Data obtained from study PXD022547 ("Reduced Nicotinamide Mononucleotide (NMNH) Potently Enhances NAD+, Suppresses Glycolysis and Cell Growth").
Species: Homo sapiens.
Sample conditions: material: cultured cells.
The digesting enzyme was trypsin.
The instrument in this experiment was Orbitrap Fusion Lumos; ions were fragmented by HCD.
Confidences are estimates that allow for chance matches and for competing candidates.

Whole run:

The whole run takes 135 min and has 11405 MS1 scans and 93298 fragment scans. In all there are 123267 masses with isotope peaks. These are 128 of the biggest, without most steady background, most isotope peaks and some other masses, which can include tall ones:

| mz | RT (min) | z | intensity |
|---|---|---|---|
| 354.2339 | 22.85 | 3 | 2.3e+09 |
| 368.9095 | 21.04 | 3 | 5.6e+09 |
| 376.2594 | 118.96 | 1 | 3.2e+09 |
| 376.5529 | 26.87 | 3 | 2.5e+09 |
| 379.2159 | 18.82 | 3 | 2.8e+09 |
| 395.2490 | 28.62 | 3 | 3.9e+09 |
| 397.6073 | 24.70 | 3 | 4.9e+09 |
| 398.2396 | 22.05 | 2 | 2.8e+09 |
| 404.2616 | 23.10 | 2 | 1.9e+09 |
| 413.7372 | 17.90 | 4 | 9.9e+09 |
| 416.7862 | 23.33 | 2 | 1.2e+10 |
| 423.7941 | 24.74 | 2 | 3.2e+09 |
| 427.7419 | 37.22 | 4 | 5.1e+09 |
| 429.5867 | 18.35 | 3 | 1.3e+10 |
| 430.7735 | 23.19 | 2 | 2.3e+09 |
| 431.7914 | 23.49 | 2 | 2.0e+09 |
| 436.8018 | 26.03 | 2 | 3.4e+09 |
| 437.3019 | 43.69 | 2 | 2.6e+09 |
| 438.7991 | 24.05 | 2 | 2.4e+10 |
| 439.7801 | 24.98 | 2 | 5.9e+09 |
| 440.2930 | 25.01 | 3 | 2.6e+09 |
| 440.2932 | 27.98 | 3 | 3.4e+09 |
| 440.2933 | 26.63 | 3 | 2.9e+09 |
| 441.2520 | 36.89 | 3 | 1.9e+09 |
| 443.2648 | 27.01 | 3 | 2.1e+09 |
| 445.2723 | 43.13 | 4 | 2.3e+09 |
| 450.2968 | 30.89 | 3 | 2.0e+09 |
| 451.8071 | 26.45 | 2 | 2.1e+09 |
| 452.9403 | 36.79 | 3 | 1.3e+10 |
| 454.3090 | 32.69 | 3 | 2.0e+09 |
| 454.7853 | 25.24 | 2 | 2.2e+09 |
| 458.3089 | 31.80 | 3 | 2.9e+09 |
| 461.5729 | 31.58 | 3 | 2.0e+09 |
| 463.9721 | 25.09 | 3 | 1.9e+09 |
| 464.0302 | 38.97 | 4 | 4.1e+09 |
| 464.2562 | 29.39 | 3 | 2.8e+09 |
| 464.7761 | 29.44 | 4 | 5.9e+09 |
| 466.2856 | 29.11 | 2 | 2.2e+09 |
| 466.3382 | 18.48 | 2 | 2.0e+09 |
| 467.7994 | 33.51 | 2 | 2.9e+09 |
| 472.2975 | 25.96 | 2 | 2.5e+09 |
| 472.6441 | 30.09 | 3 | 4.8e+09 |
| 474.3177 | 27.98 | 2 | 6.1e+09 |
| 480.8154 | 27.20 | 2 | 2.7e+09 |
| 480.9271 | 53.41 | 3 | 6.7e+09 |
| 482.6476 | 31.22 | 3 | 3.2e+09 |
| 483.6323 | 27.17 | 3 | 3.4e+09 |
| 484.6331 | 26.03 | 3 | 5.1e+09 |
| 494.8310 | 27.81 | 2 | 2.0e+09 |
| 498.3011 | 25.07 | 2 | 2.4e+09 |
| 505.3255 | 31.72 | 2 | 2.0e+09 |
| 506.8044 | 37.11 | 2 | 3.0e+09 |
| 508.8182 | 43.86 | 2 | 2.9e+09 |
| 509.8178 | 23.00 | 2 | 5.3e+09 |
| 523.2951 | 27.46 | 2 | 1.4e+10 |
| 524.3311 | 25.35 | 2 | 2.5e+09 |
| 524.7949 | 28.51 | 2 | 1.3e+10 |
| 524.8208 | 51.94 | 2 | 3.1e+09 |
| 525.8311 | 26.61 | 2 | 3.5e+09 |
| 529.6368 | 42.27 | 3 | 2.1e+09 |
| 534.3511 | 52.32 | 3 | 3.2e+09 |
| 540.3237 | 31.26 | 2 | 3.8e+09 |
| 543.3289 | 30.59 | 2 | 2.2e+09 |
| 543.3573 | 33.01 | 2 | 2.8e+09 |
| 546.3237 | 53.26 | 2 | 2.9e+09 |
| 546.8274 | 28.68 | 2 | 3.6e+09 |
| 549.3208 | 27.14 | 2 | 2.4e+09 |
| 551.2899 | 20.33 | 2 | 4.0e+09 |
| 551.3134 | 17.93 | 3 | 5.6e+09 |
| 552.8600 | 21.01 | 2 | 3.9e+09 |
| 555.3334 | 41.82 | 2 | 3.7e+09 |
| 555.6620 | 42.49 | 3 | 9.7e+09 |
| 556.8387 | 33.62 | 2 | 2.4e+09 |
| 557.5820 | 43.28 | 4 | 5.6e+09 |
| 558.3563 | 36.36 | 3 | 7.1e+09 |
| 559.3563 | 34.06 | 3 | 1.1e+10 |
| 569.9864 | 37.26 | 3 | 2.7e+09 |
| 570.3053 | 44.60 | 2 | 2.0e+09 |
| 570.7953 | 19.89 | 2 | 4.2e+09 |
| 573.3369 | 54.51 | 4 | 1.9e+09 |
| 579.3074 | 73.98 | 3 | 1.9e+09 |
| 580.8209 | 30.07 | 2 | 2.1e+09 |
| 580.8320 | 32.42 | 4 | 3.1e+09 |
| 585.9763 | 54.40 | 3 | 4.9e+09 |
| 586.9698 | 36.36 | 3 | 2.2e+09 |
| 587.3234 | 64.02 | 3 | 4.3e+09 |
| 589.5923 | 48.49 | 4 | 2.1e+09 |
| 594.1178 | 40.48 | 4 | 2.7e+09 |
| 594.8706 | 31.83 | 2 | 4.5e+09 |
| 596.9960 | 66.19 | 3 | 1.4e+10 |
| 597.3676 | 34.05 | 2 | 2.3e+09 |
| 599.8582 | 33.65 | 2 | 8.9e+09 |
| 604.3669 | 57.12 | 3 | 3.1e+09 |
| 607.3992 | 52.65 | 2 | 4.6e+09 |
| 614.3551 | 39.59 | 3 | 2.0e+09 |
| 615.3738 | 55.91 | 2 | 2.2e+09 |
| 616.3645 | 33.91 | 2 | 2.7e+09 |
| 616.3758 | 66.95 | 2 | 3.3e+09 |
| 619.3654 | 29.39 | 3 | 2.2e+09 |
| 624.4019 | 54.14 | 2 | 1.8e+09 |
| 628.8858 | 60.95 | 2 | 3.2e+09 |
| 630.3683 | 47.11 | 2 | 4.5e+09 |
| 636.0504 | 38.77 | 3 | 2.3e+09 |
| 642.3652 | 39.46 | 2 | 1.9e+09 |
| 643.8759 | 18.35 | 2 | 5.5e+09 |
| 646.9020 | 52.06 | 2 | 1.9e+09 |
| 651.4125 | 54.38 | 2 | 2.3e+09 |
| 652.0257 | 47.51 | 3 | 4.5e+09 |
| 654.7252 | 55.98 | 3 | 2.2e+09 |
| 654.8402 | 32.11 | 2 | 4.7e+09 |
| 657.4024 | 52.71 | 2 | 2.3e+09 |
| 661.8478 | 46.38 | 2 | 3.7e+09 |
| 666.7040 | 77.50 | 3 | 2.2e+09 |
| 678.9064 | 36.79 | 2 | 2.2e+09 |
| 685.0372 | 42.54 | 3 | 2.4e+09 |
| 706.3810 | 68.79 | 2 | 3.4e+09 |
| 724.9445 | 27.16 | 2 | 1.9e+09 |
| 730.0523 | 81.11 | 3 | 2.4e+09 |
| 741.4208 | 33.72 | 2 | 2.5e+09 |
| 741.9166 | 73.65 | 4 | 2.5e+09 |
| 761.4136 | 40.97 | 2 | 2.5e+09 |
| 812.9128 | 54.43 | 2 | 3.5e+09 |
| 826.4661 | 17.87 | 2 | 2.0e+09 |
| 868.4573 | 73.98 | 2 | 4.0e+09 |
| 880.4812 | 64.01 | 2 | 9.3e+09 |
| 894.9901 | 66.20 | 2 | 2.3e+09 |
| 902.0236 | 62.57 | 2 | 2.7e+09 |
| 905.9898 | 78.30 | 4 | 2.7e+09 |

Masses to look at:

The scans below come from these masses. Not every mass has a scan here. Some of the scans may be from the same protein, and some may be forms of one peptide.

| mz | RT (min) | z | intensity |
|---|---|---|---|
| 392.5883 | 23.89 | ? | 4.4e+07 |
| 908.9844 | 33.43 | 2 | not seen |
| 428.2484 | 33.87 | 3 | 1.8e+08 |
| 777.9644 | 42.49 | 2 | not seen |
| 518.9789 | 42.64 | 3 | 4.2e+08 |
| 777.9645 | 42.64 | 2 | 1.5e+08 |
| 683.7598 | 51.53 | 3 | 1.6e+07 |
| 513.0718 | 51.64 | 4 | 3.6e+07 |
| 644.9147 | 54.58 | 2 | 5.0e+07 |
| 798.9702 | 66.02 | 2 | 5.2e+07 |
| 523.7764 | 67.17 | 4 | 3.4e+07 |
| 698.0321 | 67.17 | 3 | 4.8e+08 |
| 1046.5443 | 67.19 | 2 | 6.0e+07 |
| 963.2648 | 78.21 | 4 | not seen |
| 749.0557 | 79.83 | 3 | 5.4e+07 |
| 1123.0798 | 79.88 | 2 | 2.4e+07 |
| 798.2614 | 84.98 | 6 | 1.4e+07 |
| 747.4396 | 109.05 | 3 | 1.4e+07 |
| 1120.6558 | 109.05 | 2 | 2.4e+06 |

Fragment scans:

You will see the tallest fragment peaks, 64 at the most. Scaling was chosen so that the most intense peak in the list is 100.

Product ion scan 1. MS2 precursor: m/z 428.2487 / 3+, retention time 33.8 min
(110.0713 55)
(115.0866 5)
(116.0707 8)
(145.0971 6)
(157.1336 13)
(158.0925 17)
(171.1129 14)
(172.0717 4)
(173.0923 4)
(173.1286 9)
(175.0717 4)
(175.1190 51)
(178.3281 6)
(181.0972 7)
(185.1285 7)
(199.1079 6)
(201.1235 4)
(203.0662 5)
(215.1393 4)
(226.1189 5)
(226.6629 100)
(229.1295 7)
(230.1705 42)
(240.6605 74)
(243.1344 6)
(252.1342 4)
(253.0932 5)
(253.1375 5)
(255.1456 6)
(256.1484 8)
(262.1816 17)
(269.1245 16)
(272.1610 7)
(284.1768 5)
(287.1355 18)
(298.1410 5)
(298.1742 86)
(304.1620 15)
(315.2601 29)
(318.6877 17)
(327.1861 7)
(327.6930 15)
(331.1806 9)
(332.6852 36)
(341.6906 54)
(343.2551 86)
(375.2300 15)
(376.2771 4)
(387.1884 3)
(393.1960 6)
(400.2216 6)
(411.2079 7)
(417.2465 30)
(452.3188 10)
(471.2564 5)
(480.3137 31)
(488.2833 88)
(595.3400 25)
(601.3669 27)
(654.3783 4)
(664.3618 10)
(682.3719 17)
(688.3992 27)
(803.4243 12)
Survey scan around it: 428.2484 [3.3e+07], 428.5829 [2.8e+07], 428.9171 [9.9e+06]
Annotation:
488.2833	y4
343.2551	b1
298.1742	b3++
240.6605	b2++
110.0713	imm. H
341.6906	b4++
175.1190	y1
230.1705	intact tag
332.6852	b4-H2O++
480.3137	b2
417.2465	y3
315.2601	a1
688.3992	y6
601.3669	y5
595.3400	b3
287.1355	y2-NH3
682.3719	b4
158.0925	y1-NH3
304.1620	y2
157.1336	int. LA-CO
803.4243	y7
664.3618	b4-H2O
452.3188	a2
173.1286	int. SL-CO
272.1610	int. SLA
185.1285	int. LA
400.2216	y3-NH3
243.1344	int. IE
471.2564	y4-NH3
253.0932	int. HD
203.0662	int. DS
215.1393	int. IE-CO
175.0717	int. DS-CO
201.1235	int. SL
654.3783	a4
387.1884	int. DSLA
Proposed peptides: {"[+229.1629]-LHDSLAIER": "high, 99%"}

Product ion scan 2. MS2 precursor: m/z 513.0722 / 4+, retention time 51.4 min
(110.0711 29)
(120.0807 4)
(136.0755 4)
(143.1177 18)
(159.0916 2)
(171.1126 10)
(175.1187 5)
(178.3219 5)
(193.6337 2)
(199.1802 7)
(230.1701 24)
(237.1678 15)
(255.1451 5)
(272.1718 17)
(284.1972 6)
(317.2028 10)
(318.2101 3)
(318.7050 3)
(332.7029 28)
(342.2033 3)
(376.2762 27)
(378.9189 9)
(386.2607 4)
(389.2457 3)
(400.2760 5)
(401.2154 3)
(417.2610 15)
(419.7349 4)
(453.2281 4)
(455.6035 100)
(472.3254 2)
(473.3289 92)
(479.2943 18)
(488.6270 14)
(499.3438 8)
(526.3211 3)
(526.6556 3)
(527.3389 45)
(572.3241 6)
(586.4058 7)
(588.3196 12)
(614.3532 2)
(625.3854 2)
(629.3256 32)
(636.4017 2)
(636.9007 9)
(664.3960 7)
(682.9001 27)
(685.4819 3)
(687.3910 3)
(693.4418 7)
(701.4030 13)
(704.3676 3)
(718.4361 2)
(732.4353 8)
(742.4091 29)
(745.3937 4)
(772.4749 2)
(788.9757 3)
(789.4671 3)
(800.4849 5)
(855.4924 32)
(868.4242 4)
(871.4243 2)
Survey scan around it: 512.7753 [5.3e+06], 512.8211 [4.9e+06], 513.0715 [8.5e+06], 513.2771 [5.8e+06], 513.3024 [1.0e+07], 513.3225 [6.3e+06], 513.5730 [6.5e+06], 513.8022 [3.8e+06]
Annotation:
455.6035	b8+++
473.3289	y2
527.3389	b3
110.0711	imm. H
332.7029	b4++
682.9001	b8++
376.2762	y1
230.1701	intact tag
417.2610	b7+++
237.1678	y2++
488.6270	b9+++
701.4030	int. IK[+229.1629]DD
588.3196	int. K[+229.1629]DD
317.2028	b1
636.9007	y7++
378.9189	b6+++
499.3438	a3
732.4353	b9++
664.3960	b4
693.4418	y8++
386.2607	a2
685.4819	y4
389.2457	b5++
526.6556	b10+++ isotope
687.3910	int. K[+229.1629]DDV
788.9757	b10++
526.3211	b10+++
636.4017	a4
625.3854	b7++
Proposed peptides: {"[+229.1629]-SPLHIK[+229.1629]DDVLPK[+229.1629]": "high, 99%"}

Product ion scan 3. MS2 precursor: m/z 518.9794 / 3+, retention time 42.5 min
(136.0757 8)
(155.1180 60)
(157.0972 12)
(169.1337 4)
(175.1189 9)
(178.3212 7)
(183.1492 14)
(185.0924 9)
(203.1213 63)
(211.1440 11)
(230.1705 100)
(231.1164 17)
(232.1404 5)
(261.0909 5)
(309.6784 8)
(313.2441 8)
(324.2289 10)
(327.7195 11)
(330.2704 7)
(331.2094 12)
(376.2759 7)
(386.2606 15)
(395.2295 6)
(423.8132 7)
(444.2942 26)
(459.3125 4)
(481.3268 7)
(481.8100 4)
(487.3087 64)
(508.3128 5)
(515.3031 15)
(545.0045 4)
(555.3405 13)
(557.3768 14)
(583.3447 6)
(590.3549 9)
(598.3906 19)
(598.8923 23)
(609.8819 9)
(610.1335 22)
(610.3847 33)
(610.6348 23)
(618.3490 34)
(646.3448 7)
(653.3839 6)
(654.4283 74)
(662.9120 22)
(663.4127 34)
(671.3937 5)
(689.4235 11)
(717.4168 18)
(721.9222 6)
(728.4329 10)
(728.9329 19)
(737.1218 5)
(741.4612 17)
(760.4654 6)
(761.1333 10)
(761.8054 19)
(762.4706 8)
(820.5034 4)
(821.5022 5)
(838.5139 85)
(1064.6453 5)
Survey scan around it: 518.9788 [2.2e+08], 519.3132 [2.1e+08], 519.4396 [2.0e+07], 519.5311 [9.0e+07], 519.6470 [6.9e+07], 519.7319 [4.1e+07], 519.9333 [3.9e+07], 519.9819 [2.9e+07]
Annotation:
230.1705	intact tag
838.5139	y8
654.4283	y6
203.1213	a2
663.4127	y10++ isotope
618.3490	int. MEK[+229.1629]
444.2942	y4
598.8923	y9++ isotope
662.9120	y10++
598.3906	y9++
717.4168	b4
741.4612	y7
231.1164	b2
557.3768	y5
331.2094	y3
327.7195	y6++
689.4235	a4
324.2289	int. PLL
728.4329	y11++
175.1189	y1
395.2295	int. PSPL
232.1404	y2
671.3937	int. EK[+229.1629]PS
508.3128	int. PSPLL
820.5034	y8-H2O
Proposed peptides: {"VMEK[+229.1629]PSPLLVGR": "high, 99%"}

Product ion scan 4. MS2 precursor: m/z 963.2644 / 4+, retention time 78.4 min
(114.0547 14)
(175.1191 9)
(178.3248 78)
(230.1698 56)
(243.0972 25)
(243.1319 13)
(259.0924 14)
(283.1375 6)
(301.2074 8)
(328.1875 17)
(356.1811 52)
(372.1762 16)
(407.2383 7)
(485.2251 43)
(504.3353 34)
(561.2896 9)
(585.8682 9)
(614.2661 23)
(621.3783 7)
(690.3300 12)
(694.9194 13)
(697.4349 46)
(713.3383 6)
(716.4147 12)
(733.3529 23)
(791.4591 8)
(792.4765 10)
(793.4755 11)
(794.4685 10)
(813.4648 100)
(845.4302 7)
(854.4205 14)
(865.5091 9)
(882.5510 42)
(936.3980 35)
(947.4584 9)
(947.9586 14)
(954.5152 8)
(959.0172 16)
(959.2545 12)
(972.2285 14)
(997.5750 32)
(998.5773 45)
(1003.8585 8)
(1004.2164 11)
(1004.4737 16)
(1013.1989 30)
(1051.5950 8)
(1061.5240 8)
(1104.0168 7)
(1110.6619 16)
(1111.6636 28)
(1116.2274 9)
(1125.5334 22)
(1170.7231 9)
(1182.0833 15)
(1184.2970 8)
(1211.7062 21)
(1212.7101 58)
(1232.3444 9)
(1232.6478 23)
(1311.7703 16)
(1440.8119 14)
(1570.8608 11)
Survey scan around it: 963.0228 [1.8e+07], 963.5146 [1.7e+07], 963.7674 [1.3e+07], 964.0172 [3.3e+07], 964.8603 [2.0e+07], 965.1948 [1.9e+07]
Annotation:
813.4648	y5
230.1698	intact tag
936.3980	b6
504.3353	y2
1013.1989	b21+++
733.3529	b9++
1125.5334	b16++
1004.4737	b14++
959.0172	precursor-NH3++++
1182.0833	b17++
854.4205	b11++
947.9586	b13++ isotope
972.2285	y20+++
694.9194	y8++
690.3300	b4
716.4147	y4
792.4765	y10-NH3++
585.8682	y6++
947.4584	b13++
1116.2274	b24+++
561.2896	b3
1170.7231	y6
865.5091	y11++
301.2074	b1
621.3783	y7++
407.2383	y5++
Proposed peptides: {"[+229.1629]-AMEEMN[+0.9840]GK[+229.1629]DLEGENIEIVFAK[+229.1629]PPDQK[+229.1629]": "high, 98%"}

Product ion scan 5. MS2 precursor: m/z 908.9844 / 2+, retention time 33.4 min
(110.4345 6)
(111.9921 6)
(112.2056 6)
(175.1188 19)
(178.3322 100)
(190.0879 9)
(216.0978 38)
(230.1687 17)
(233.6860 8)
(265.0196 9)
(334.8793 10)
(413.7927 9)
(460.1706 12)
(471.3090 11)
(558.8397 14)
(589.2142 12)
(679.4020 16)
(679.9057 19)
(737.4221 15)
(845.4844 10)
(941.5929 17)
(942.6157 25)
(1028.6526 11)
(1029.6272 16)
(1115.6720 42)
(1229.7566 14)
Annotation:
1115.6720	y8
216.0978	b2
175.1188	y1
679.9057	y10++ isotope
230.1687	intact tag
941.5929	y6
679.4020	y10++
460.1706	b4
589.2142	b5
1028.6526	y7
Proposed peptides: {"SQEDEISSPVNK[+229.1629]VR": "high, 99%"}

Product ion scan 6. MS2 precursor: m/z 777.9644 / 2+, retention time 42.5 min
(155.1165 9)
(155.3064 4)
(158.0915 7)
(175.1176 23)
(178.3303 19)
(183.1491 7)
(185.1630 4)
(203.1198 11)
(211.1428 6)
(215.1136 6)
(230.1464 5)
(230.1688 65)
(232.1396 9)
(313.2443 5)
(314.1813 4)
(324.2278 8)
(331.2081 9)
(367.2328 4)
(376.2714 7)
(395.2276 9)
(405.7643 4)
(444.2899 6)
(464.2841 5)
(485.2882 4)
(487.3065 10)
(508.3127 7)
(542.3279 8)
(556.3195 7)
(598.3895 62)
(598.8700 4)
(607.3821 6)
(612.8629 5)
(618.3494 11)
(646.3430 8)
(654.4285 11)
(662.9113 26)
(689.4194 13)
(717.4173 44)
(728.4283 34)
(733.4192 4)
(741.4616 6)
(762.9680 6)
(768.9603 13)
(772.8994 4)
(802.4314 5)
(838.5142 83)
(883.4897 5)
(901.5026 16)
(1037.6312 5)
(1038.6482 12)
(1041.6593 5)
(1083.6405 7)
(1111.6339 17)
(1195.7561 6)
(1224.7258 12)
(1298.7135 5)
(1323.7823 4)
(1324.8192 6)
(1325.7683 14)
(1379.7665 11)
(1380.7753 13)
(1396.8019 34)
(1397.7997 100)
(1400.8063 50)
Same neutral mass as scan 3, at another charge and at about the same time. The peaks in common include scan 3's y3, y4, y6, y7, y8, y9++, y10++ and y11++.
Annotation:
838.5142	y8
230.1688	intact tag
598.3895	y9++
717.4173	b4
728.4283	y11++
662.9113	y10++
175.1176	y1
1111.6339	b8
901.5026	b6
689.4194	a4
768.9603	precursor-H2O++
1224.7258	b9
618.3494	int. MEK[+229.1629]
654.4285	y6
203.1198	a2
487.3065	int. EK[+229.1629]
331.2081	y3
232.1396	y2
395.2276	int. PSPL
324.2278	int. PLL
183.1491	int. PL-CO
1083.6405	a8
158.0915	y1-NH3
508.3127	int. PSPLL
556.3195	b8++
1324.8192	y10
211.1428	int. PL
741.4616	y7
607.3821	int. PSPLLV
444.2899	y4
215.1136	y2-NH3
1195.7561	y9
612.8629	b9++
883.4897	b6-H2O
1323.7823	b10
314.1813	y3-NH3
Proposed peptides: {"VMEK[+229.1629]PSPLLVGR": "high, 99%"}

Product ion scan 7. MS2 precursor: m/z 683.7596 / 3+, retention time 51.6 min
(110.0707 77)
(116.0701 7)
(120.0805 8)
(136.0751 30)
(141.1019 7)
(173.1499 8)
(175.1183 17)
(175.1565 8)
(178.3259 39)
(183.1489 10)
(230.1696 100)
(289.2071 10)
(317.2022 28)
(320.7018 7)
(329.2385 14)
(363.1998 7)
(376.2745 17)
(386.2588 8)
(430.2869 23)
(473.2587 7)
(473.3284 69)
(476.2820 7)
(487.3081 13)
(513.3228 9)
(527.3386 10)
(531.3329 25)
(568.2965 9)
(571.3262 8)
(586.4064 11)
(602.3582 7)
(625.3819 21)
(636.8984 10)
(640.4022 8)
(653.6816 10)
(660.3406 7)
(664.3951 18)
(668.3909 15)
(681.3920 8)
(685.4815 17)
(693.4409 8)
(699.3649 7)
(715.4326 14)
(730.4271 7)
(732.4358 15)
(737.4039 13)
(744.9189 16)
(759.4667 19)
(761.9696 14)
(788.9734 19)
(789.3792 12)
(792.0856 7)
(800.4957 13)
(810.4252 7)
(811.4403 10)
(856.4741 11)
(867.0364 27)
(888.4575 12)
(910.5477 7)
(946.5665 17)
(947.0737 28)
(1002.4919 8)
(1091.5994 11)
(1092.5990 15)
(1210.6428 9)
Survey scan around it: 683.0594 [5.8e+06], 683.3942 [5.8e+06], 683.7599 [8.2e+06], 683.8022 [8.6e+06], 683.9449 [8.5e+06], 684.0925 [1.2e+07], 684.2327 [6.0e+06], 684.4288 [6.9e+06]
The same neutral mass as scan 2, in a different charge state and at about the same time. The peaks in common include scan 2's b7++, b9++, b10++, y1, y2, y4, y7++ and y8++.
Annotation:
230.1696	intact tag
110.0707	imm. H
473.3284	y2
317.2022	b1
867.0364	y11++
625.3819	b7++
788.9734	b10++
759.4667	b5-H2O
664.3951	b4
376.2745	y1
685.4815	y4
732.4358	b9++
761.9696	y9++
586.4064	y3
527.3386	b3
289.2071	a1
636.8984	y7++
386.2588	a2
693.4409	y8++
Proposed peptides: {"[+229.1629]-SPLHIK[+229.1629]DDVLPK[+229.1629]": "high, 99%"}

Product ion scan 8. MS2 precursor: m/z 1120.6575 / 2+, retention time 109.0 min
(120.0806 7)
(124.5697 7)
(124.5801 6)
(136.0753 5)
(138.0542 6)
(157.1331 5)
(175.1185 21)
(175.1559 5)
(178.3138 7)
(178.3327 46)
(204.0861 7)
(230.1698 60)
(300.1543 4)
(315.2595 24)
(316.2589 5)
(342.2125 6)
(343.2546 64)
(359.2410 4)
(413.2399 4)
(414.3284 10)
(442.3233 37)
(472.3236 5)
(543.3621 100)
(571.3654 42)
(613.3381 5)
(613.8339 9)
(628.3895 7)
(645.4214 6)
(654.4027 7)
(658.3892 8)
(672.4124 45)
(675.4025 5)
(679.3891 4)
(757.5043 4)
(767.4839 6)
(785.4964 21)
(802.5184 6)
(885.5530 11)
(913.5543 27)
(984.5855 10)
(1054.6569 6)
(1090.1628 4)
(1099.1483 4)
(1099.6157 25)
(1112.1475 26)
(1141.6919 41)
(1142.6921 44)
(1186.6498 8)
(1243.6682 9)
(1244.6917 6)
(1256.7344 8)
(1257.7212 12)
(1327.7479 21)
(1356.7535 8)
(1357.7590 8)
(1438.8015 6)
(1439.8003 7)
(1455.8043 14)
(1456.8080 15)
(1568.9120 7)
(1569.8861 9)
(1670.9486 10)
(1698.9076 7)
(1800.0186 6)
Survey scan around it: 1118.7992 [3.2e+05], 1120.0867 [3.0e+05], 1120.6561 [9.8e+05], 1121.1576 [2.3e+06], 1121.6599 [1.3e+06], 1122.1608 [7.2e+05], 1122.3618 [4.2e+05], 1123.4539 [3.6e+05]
Annotation:
543.3621	y5
343.2546	b1
230.1698	intact tag
672.4124	b4
1142.6921	y11 isotope
571.3654	b3
1141.6919	y11
442.3233	b2
913.5543	b6
1112.1475	precursor-NH3++
1099.6157	b8
315.2595	a1
785.4964	b5
175.1185	y1
1327.7479	y13
1456.8080	y14 isotope
1455.8043	y14
414.3284	a2
984.5855	b7
1243.6682	b10
1357.7590	b11 isotope
658.3892	y6
1256.7344	y12
1186.6498	b9
1356.7535	b11
1568.9120	y15
1439.8003	y14-NH3 isotope
654.4027	b4-H2O
767.4839	b5-H2O
1054.6569	y10
342.2125	y3-NH3
1438.8015	y14-NH3
472.3236	y4
359.2410	y3
757.5043	a5
300.1543	int. LDA
413.2399	int. LLDA
Proposed peptides: {"[+229.1629]-LVETLQADSGLLLDALLAR": "high, 99%"}

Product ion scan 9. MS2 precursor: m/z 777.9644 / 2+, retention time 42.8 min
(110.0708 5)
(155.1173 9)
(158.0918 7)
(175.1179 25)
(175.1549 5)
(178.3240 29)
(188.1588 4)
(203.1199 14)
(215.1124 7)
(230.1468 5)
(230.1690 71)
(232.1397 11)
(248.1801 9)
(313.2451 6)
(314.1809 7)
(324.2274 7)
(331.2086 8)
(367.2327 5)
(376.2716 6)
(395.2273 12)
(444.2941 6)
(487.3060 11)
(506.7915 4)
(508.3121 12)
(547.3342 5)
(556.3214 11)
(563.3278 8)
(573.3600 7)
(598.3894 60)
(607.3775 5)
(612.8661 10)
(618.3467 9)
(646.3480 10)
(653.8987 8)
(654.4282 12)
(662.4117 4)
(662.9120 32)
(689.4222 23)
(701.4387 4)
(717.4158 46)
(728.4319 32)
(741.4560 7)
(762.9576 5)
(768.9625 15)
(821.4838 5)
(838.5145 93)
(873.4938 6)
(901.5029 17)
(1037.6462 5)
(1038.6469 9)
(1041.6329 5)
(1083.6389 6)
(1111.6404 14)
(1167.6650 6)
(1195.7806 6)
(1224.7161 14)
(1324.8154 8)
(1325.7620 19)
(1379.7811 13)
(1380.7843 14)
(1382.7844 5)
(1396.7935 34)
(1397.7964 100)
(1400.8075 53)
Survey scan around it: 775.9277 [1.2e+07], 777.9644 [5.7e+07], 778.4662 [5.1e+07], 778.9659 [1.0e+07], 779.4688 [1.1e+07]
The same precursor as scan 6 and at about the same time. Shared peaks include that scan's y6, y7, y8, y9, y9++, y10, y10++ and y11++.
Annotation:
838.5145	y8
230.1690	intact tag
598.3894	y9++
717.4158	b4
662.9120	y10++
728.4319	y11++
175.1179	y1
689.4222	a4
901.5029	b6
768.9625	precursor-H2O++
1111.6404	b8
1224.7161	b9
203.1199	a2
654.4282	y6
395.2273	int. PSPL
508.3121	int. PSPLL
232.1397	y2
487.3060	int. EK[+229.1629]
556.3214	b8++
612.8661	b9++
618.3467	int. MEK[+229.1629]
331.2086	y3
1324.8154	y10
741.4560	y7
158.0918	y1-NH3
324.2274	int. PLL
314.1809	y3-NH3
215.1124	y2-NH3
444.2941	y4
1083.6389	a8
1195.7806	y9
821.4838	y8-NH3
607.3775	int. PSPLLV
Proposed peptides: {"VMEK[+229.1629]PSPLLVGR": "high, 99%"}

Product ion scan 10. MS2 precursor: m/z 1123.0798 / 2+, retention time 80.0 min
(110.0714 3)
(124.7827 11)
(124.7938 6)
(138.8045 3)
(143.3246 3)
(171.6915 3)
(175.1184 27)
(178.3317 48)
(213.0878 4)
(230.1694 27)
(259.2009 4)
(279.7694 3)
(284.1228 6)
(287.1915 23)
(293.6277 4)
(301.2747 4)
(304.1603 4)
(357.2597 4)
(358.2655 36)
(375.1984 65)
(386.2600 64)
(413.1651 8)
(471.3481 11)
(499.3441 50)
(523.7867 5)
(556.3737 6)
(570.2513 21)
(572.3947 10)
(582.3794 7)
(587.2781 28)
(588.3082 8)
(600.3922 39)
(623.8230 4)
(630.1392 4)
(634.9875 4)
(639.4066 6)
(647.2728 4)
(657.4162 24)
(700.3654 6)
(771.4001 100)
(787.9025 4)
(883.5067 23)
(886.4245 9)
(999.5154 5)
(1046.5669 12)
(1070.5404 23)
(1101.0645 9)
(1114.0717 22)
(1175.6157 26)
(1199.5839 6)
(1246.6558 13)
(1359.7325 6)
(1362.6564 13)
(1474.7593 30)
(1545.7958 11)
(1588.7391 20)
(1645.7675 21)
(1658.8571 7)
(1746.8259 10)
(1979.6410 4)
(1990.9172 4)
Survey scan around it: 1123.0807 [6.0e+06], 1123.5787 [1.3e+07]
Annotation:
771.4001	y7
375.1984	y3
386.2600	b2
499.3441	b3
600.3922	b4
358.2655	a2
1474.7593	b12
587.2781	y5
175.1184	y1
230.1694	intact tag
1175.6157	b9
657.4162	b5
287.1915	b1
1070.5404	y10
883.5067	b7
1114.0717	precursor-H2O++
570.2513	y5-NH3
1645.7675	y15
1588.7391	y14
1362.6564	y12
1246.6558	b10
1046.5669	b8
471.3481	a3
1545.7958	b13
572.3947	a4
1746.8259	y16
886.4245	y8
413.1651	int. PDAE
582.3794	b4-H2O
1359.7325	b11
700.3654	y6
1199.5839	y11
284.1228	int. GPE
639.4066	b5-H2O
999.5154	y9
213.0878	int. PD
304.1603	y2
Proposed peptides: {"[+229.1629]-GVLTGPEYEALDALPDAER": "high, 99%"}

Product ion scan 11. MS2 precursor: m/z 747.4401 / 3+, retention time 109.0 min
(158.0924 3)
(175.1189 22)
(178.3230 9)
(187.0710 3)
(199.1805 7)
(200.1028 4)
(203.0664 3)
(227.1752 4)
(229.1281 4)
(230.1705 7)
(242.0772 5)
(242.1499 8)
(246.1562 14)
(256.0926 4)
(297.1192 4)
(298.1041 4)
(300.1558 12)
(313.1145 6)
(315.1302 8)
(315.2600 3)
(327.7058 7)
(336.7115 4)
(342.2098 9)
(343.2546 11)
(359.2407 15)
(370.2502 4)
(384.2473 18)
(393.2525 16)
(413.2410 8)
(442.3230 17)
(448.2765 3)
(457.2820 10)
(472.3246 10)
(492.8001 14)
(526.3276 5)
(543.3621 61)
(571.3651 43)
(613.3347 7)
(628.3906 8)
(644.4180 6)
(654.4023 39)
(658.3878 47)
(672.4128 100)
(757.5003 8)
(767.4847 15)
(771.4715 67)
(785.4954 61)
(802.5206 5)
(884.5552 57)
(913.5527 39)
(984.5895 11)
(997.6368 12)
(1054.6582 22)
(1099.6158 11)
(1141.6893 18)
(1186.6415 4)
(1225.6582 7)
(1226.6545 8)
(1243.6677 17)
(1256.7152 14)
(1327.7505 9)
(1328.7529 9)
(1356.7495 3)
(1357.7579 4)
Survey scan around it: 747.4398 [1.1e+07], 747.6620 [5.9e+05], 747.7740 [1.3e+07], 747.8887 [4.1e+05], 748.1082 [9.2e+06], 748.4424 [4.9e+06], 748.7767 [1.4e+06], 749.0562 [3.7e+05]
The same neutral mass as scan 8, in a different charge state and at about the same time. The peaks in common include scan 8's y3, y4, y5, y6, y10, y11, y12 and y13.
Annotation:
672.4128	b4
771.4715	y7
785.4954	b5
543.3621	y5
884.5552	y8
658.3878	y6
571.3651	b3
913.5527	b6
654.4023	b4-H2O
175.1189	y1
1054.6582	y10
1141.6893	y11
1243.6677	b10
442.3230	b2
767.4847	b5-H2O
359.2407	y3
246.1562	y2
1256.7152	y12
300.1558	int. LDA
997.6368	y9
1099.6158	b8
343.2546	b1
984.5895	b7
472.3246	y4
1328.7529	a11
342.2098	y3-NH3
1327.7505	y13
1226.6545	b10-NH3
757.5003	a5
315.1302	int. QAD
413.2410	int. LLDA
242.1499	int. LQ
199.1805	int. LL-CO
230.1705	intact tag
1225.6582	b10-H2O
644.4180	a4
526.3276	y5-NH3
229.1281	y2-NH3
1357.7579	b11 isotope
227.1752	int. LL
1186.6415	b9
200.1028	int. QA
187.0710	int. AD
158.0924	y1-NH3
315.2600	a1
1356.7495	b11
203.0664	int. DS
Proposed peptides: {"[+229.1629]-LVETLQADSGLLLDALLAR": "high, 99%"}

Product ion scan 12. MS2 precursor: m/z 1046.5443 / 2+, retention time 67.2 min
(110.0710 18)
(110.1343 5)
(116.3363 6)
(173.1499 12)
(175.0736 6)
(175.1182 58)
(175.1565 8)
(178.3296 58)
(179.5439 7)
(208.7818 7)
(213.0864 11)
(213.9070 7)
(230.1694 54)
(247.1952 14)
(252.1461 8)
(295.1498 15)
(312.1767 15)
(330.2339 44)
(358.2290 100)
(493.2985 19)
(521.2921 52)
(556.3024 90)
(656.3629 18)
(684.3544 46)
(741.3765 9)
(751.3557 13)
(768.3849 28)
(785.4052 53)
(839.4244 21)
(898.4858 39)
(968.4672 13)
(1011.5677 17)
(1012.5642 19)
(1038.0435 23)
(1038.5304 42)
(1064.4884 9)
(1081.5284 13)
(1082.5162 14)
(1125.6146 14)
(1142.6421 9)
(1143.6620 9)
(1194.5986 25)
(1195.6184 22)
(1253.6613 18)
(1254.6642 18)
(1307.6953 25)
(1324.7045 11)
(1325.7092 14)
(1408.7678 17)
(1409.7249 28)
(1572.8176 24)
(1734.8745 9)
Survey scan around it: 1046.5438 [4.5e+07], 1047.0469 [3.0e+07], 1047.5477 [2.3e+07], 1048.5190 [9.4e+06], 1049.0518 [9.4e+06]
Annotation:
358.2290	b1
556.3024	y4
175.1182	y1
230.1694	intact tag
785.4052	b4
521.2921	b2
684.3544	b3
330.2339	a1
898.4858	b5
768.3849	y6
1307.6953	y11
1194.5986	y10
1038.0435	precursor-NH3++
839.4244	y7
1012.5642	b6 isotope
493.2985	a2
1254.6642	b8 isotope
1253.6613	b8
656.3629	a3
110.0710	imm. H
1011.5677	b6
295.1498	y2-NH3
312.1767	y2
1125.6146	b7
1325.7092	b9 isotope
1081.5284	y9
751.3557	y6-NH3
1324.7045	b9
213.0864	int. PD
1734.8745	y14
1064.4884	y9-NH3
Proposed peptides: {"[+229.1629]-QYYTLLNQAPDMLHR": "high, 99%"}

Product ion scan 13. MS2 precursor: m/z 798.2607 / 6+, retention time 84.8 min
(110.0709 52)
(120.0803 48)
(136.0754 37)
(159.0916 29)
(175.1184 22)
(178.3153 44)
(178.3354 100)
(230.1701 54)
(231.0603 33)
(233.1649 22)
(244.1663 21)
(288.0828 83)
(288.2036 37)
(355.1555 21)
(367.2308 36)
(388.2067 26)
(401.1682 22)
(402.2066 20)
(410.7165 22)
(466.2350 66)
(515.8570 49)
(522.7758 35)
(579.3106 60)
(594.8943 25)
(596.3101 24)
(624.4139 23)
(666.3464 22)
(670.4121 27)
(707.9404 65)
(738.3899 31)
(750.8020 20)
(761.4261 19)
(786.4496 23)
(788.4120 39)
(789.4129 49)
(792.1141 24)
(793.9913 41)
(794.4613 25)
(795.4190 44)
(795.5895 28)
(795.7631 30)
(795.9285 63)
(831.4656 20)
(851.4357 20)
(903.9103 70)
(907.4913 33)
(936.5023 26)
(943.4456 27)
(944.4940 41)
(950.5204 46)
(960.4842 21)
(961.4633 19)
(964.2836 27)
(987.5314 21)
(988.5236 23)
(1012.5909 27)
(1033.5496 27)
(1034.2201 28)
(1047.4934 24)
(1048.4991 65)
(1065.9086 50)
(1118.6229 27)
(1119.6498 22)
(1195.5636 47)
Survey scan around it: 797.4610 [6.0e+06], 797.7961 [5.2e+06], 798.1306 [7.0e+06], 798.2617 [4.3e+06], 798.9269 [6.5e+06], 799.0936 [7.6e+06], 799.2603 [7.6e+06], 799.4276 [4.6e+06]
Annotation:
466.2350	b6++
579.3106	b3
230.1701	intact tag
110.0709	imm. H
120.0803	imm. F
136.0754	imm. Y
288.2036	y2
367.2308	b1
522.7758	b7++
738.3899	b11++
596.3101	b8++
786.4496	y7
175.1184	y1
666.3464	b4
987.5314	y21+++
402.2066	b5++
Proposed peptides: {"[+229.1629]-HPDSHQLFIGNLPHEVDK[+229.1629]SELK[+229.1629]DFFQSYGNVVELR with an M+2 precursor": "fairly high, 90%"}

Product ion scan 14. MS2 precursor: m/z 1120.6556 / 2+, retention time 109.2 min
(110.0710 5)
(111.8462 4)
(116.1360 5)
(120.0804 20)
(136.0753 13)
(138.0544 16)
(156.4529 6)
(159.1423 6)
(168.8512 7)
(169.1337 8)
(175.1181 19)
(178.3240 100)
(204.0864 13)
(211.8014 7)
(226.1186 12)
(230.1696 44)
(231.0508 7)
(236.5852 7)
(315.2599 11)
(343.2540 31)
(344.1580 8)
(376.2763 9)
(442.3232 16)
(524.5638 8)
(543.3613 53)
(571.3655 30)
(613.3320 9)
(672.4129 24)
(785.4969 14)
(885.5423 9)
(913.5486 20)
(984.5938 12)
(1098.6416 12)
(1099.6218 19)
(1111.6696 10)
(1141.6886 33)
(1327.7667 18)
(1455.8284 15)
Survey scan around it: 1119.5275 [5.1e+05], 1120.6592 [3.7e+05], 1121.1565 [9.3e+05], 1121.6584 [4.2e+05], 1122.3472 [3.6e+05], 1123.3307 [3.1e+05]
Same neutral mass as scan 11, at another charge and at about the same time. Recurring here: scan 11's b5, b6, b7, b8, y1, y5, y11 and y13.
Annotation:
543.3613	y5
230.1696	intact tag
1141.6886	y11
343.2540	b1
571.3655	b3
672.4129	b4
913.5486	b6
175.1181	y1
1099.6218	b8
1327.7667	y13
442.3232	b2
1455.8284	y14
785.4969	b5
984.5938	b7
315.2599	a1
Proposed peptides: {"[+229.1629]-LVETLQADSGLLLDALLAR": "high, 99%"}

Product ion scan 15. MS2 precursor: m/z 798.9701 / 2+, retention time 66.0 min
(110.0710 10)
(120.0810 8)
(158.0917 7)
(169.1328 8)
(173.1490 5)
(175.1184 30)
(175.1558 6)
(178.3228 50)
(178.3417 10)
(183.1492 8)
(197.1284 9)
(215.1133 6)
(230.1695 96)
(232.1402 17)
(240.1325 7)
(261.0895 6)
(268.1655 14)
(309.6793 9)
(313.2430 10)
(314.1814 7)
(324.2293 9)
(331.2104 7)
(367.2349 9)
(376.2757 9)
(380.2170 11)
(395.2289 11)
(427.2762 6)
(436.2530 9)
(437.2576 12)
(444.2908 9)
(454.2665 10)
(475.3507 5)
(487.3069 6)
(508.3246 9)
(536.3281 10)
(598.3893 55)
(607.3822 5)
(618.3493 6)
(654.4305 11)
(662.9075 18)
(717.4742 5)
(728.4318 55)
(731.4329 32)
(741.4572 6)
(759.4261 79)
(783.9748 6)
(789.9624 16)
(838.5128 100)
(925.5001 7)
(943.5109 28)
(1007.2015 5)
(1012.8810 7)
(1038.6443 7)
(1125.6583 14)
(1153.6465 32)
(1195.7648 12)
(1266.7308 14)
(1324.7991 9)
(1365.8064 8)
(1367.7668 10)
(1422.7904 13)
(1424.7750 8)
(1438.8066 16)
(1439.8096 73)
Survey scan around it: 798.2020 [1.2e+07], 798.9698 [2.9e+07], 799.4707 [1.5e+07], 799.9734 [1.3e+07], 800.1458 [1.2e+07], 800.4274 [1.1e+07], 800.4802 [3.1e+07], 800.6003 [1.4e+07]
Relative to scan 3, the neutral mass is about 42.01 Da heavier. Recurring here: that scan's y3, y4, y6, y7, y8, y9++, y10++ and y11++. Shifted by that mass: scan 3's b4 to 759.4261.
Annotation:
838.5128	y8
230.1695	intact tag
759.4261	b4
598.3893	y9++
728.4318	y11++
731.4329	a4
1153.6465	b8
175.1184	y1
943.5109	b6
662.9075	y10++
232.1402	y2
789.9624	precursor-H2O++
1438.8066	y11-NH3
1125.6583	a8
1266.7308	b9
1195.7648	y9
395.2289	int. PSPL
654.4305	y6
324.2293	int. PLL
444.2908	y4
1324.7991	y10
1365.8064	b10
314.1814	y3-NH3
925.5001	b6-H2O
331.2104	y3
158.0917	y1-NH3
261.0895	int. ME
618.3493	int. MEK[+229.1629]
487.3069	int. EK[+229.1629]
741.4572	y7
215.1133	y2-NH3
607.3822	int. PSPLLV
Proposed peptides: {"[+42.0106]-VMEK[+229.1629]PSPLLVGR": "high, 99%"}

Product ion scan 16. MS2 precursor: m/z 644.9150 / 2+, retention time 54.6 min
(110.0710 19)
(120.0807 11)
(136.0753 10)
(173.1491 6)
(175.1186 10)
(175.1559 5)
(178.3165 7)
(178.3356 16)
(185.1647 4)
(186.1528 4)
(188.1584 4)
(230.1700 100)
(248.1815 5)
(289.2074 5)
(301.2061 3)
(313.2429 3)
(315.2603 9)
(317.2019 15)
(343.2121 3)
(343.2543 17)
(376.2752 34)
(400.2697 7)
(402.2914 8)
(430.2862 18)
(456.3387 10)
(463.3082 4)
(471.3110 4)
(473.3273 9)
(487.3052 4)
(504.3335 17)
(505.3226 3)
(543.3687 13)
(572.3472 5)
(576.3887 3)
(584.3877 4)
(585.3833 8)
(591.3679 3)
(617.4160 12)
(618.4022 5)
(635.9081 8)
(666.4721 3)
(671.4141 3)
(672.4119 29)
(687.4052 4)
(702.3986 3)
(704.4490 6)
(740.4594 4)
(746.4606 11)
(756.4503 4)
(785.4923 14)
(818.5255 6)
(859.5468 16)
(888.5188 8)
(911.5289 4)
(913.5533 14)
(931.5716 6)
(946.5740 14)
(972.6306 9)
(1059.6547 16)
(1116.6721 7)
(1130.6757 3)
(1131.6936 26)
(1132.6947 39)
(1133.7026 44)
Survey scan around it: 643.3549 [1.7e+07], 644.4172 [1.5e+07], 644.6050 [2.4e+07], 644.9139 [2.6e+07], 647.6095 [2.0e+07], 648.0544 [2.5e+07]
Annotation:
230.1700	intact tag
376.2752	y1
672.4119	b4
504.3335	y2
343.2543	b1
785.4923	b5
946.5740	y6
913.5533	b6
543.3687	b3
617.4160	y3
746.4606	y4
456.3387	b2
315.2603	a1
635.9081	precursor-H2O++
487.3052	y2-NH3
Proposed peptides: {"[+229.1629]-LISELQK[+229.1629]": "medium, 80%"}

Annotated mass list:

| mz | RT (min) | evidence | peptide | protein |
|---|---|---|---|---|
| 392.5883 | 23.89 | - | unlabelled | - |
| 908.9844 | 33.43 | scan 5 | SQEDEISSPVNK[+229.1629]VR | RIF1 |
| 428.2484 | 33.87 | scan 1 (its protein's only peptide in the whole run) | [+229.1629]-LHDSLAIER | SPCS2 (rests on one peptide) |
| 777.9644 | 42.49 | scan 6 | VMEK[+229.1629]PSPLLVGR | G3BP1 (or a close relative) |
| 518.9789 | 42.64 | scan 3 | VMEK[+229.1629]PSPLLVGR | G3BP1 (or a close relative) |
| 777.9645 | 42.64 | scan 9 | VMEK[+229.1629]PSPLLVGR | G3BP1 (or a close relative) |
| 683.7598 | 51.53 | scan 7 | [+229.1629]-SPLHIK[+229.1629]DDVLPK[+229.1629] | RIF1 |
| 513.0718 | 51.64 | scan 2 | [+229.1629]-SPLHIK[+229.1629]DDVLPK[+229.1629] | RIF1 |
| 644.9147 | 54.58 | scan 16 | [+229.1629]-LISELQK[+229.1629] (uncertain) | RIF1, if the peptide is right |
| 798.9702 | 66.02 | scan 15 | [+42.0106]-VMEK[+229.1629]PSPLLVGR | G3BP1 (or a close relative) |
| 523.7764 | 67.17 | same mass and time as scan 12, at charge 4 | [+229.1629]-QYYTLLNQAPDMLHR | G3BP1 |
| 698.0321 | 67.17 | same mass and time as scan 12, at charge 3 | [+229.1629]-QYYTLLNQAPDMLHR | G3BP1 |
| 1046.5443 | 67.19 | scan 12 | [+229.1629]-QYYTLLNQAPDMLHR | G3BP1 |
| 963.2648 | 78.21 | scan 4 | [+229.1629]-AMEEMN[+0.9840]GK[+229.1629]DLEGENIEIVFAK[+229.1629]PPDQK[+229.1629] | SYNCRIP |
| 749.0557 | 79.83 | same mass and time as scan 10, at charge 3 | [+229.1629]-GVLTGPEYEALDALPDAER | NOL3 |
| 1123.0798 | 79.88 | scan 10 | [+229.1629]-GVLTGPEYEALDALPDAER | NOL3 |
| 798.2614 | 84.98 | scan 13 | [+229.1629]-HPDSHQLFIGNLPHEVDK[+229.1629]SELK[+229.1629]DFFQSYGNVVELR with an M+2 precursor | G3BP1 |
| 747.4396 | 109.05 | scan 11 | [+229.1629]-LVETLQADSGLLLDALLAR | NOL3 |
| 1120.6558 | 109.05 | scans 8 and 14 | [+229.1629]-LVETLQADSGLLLDALLAR | NOL3 |

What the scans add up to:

- Scans 2, 5 and 7: 2 peptides of Telomere-associated protein RIF1 (RIF1, Q5UIP0). These scans cover residues 1454-1465 and 2189-2202 of its 2472 residues. Scan 16 may belong here too.
- Scans 3, 6, 9, 12, 13 and 15: 3 peptides of Ras GTPase-activating protein-binding protein 1 (G3BP1, Q13283). These scans cover residues 2-13, 18-32 and 336-370 of its 466 residues. 1 of the peptides could also come from a close relative.
- Scans 8, 10, 11 and 14: 2 peptides of Nucleolar protein 3 (NOL3, O60936). These scans cover residues 19-56 of its 208 residues.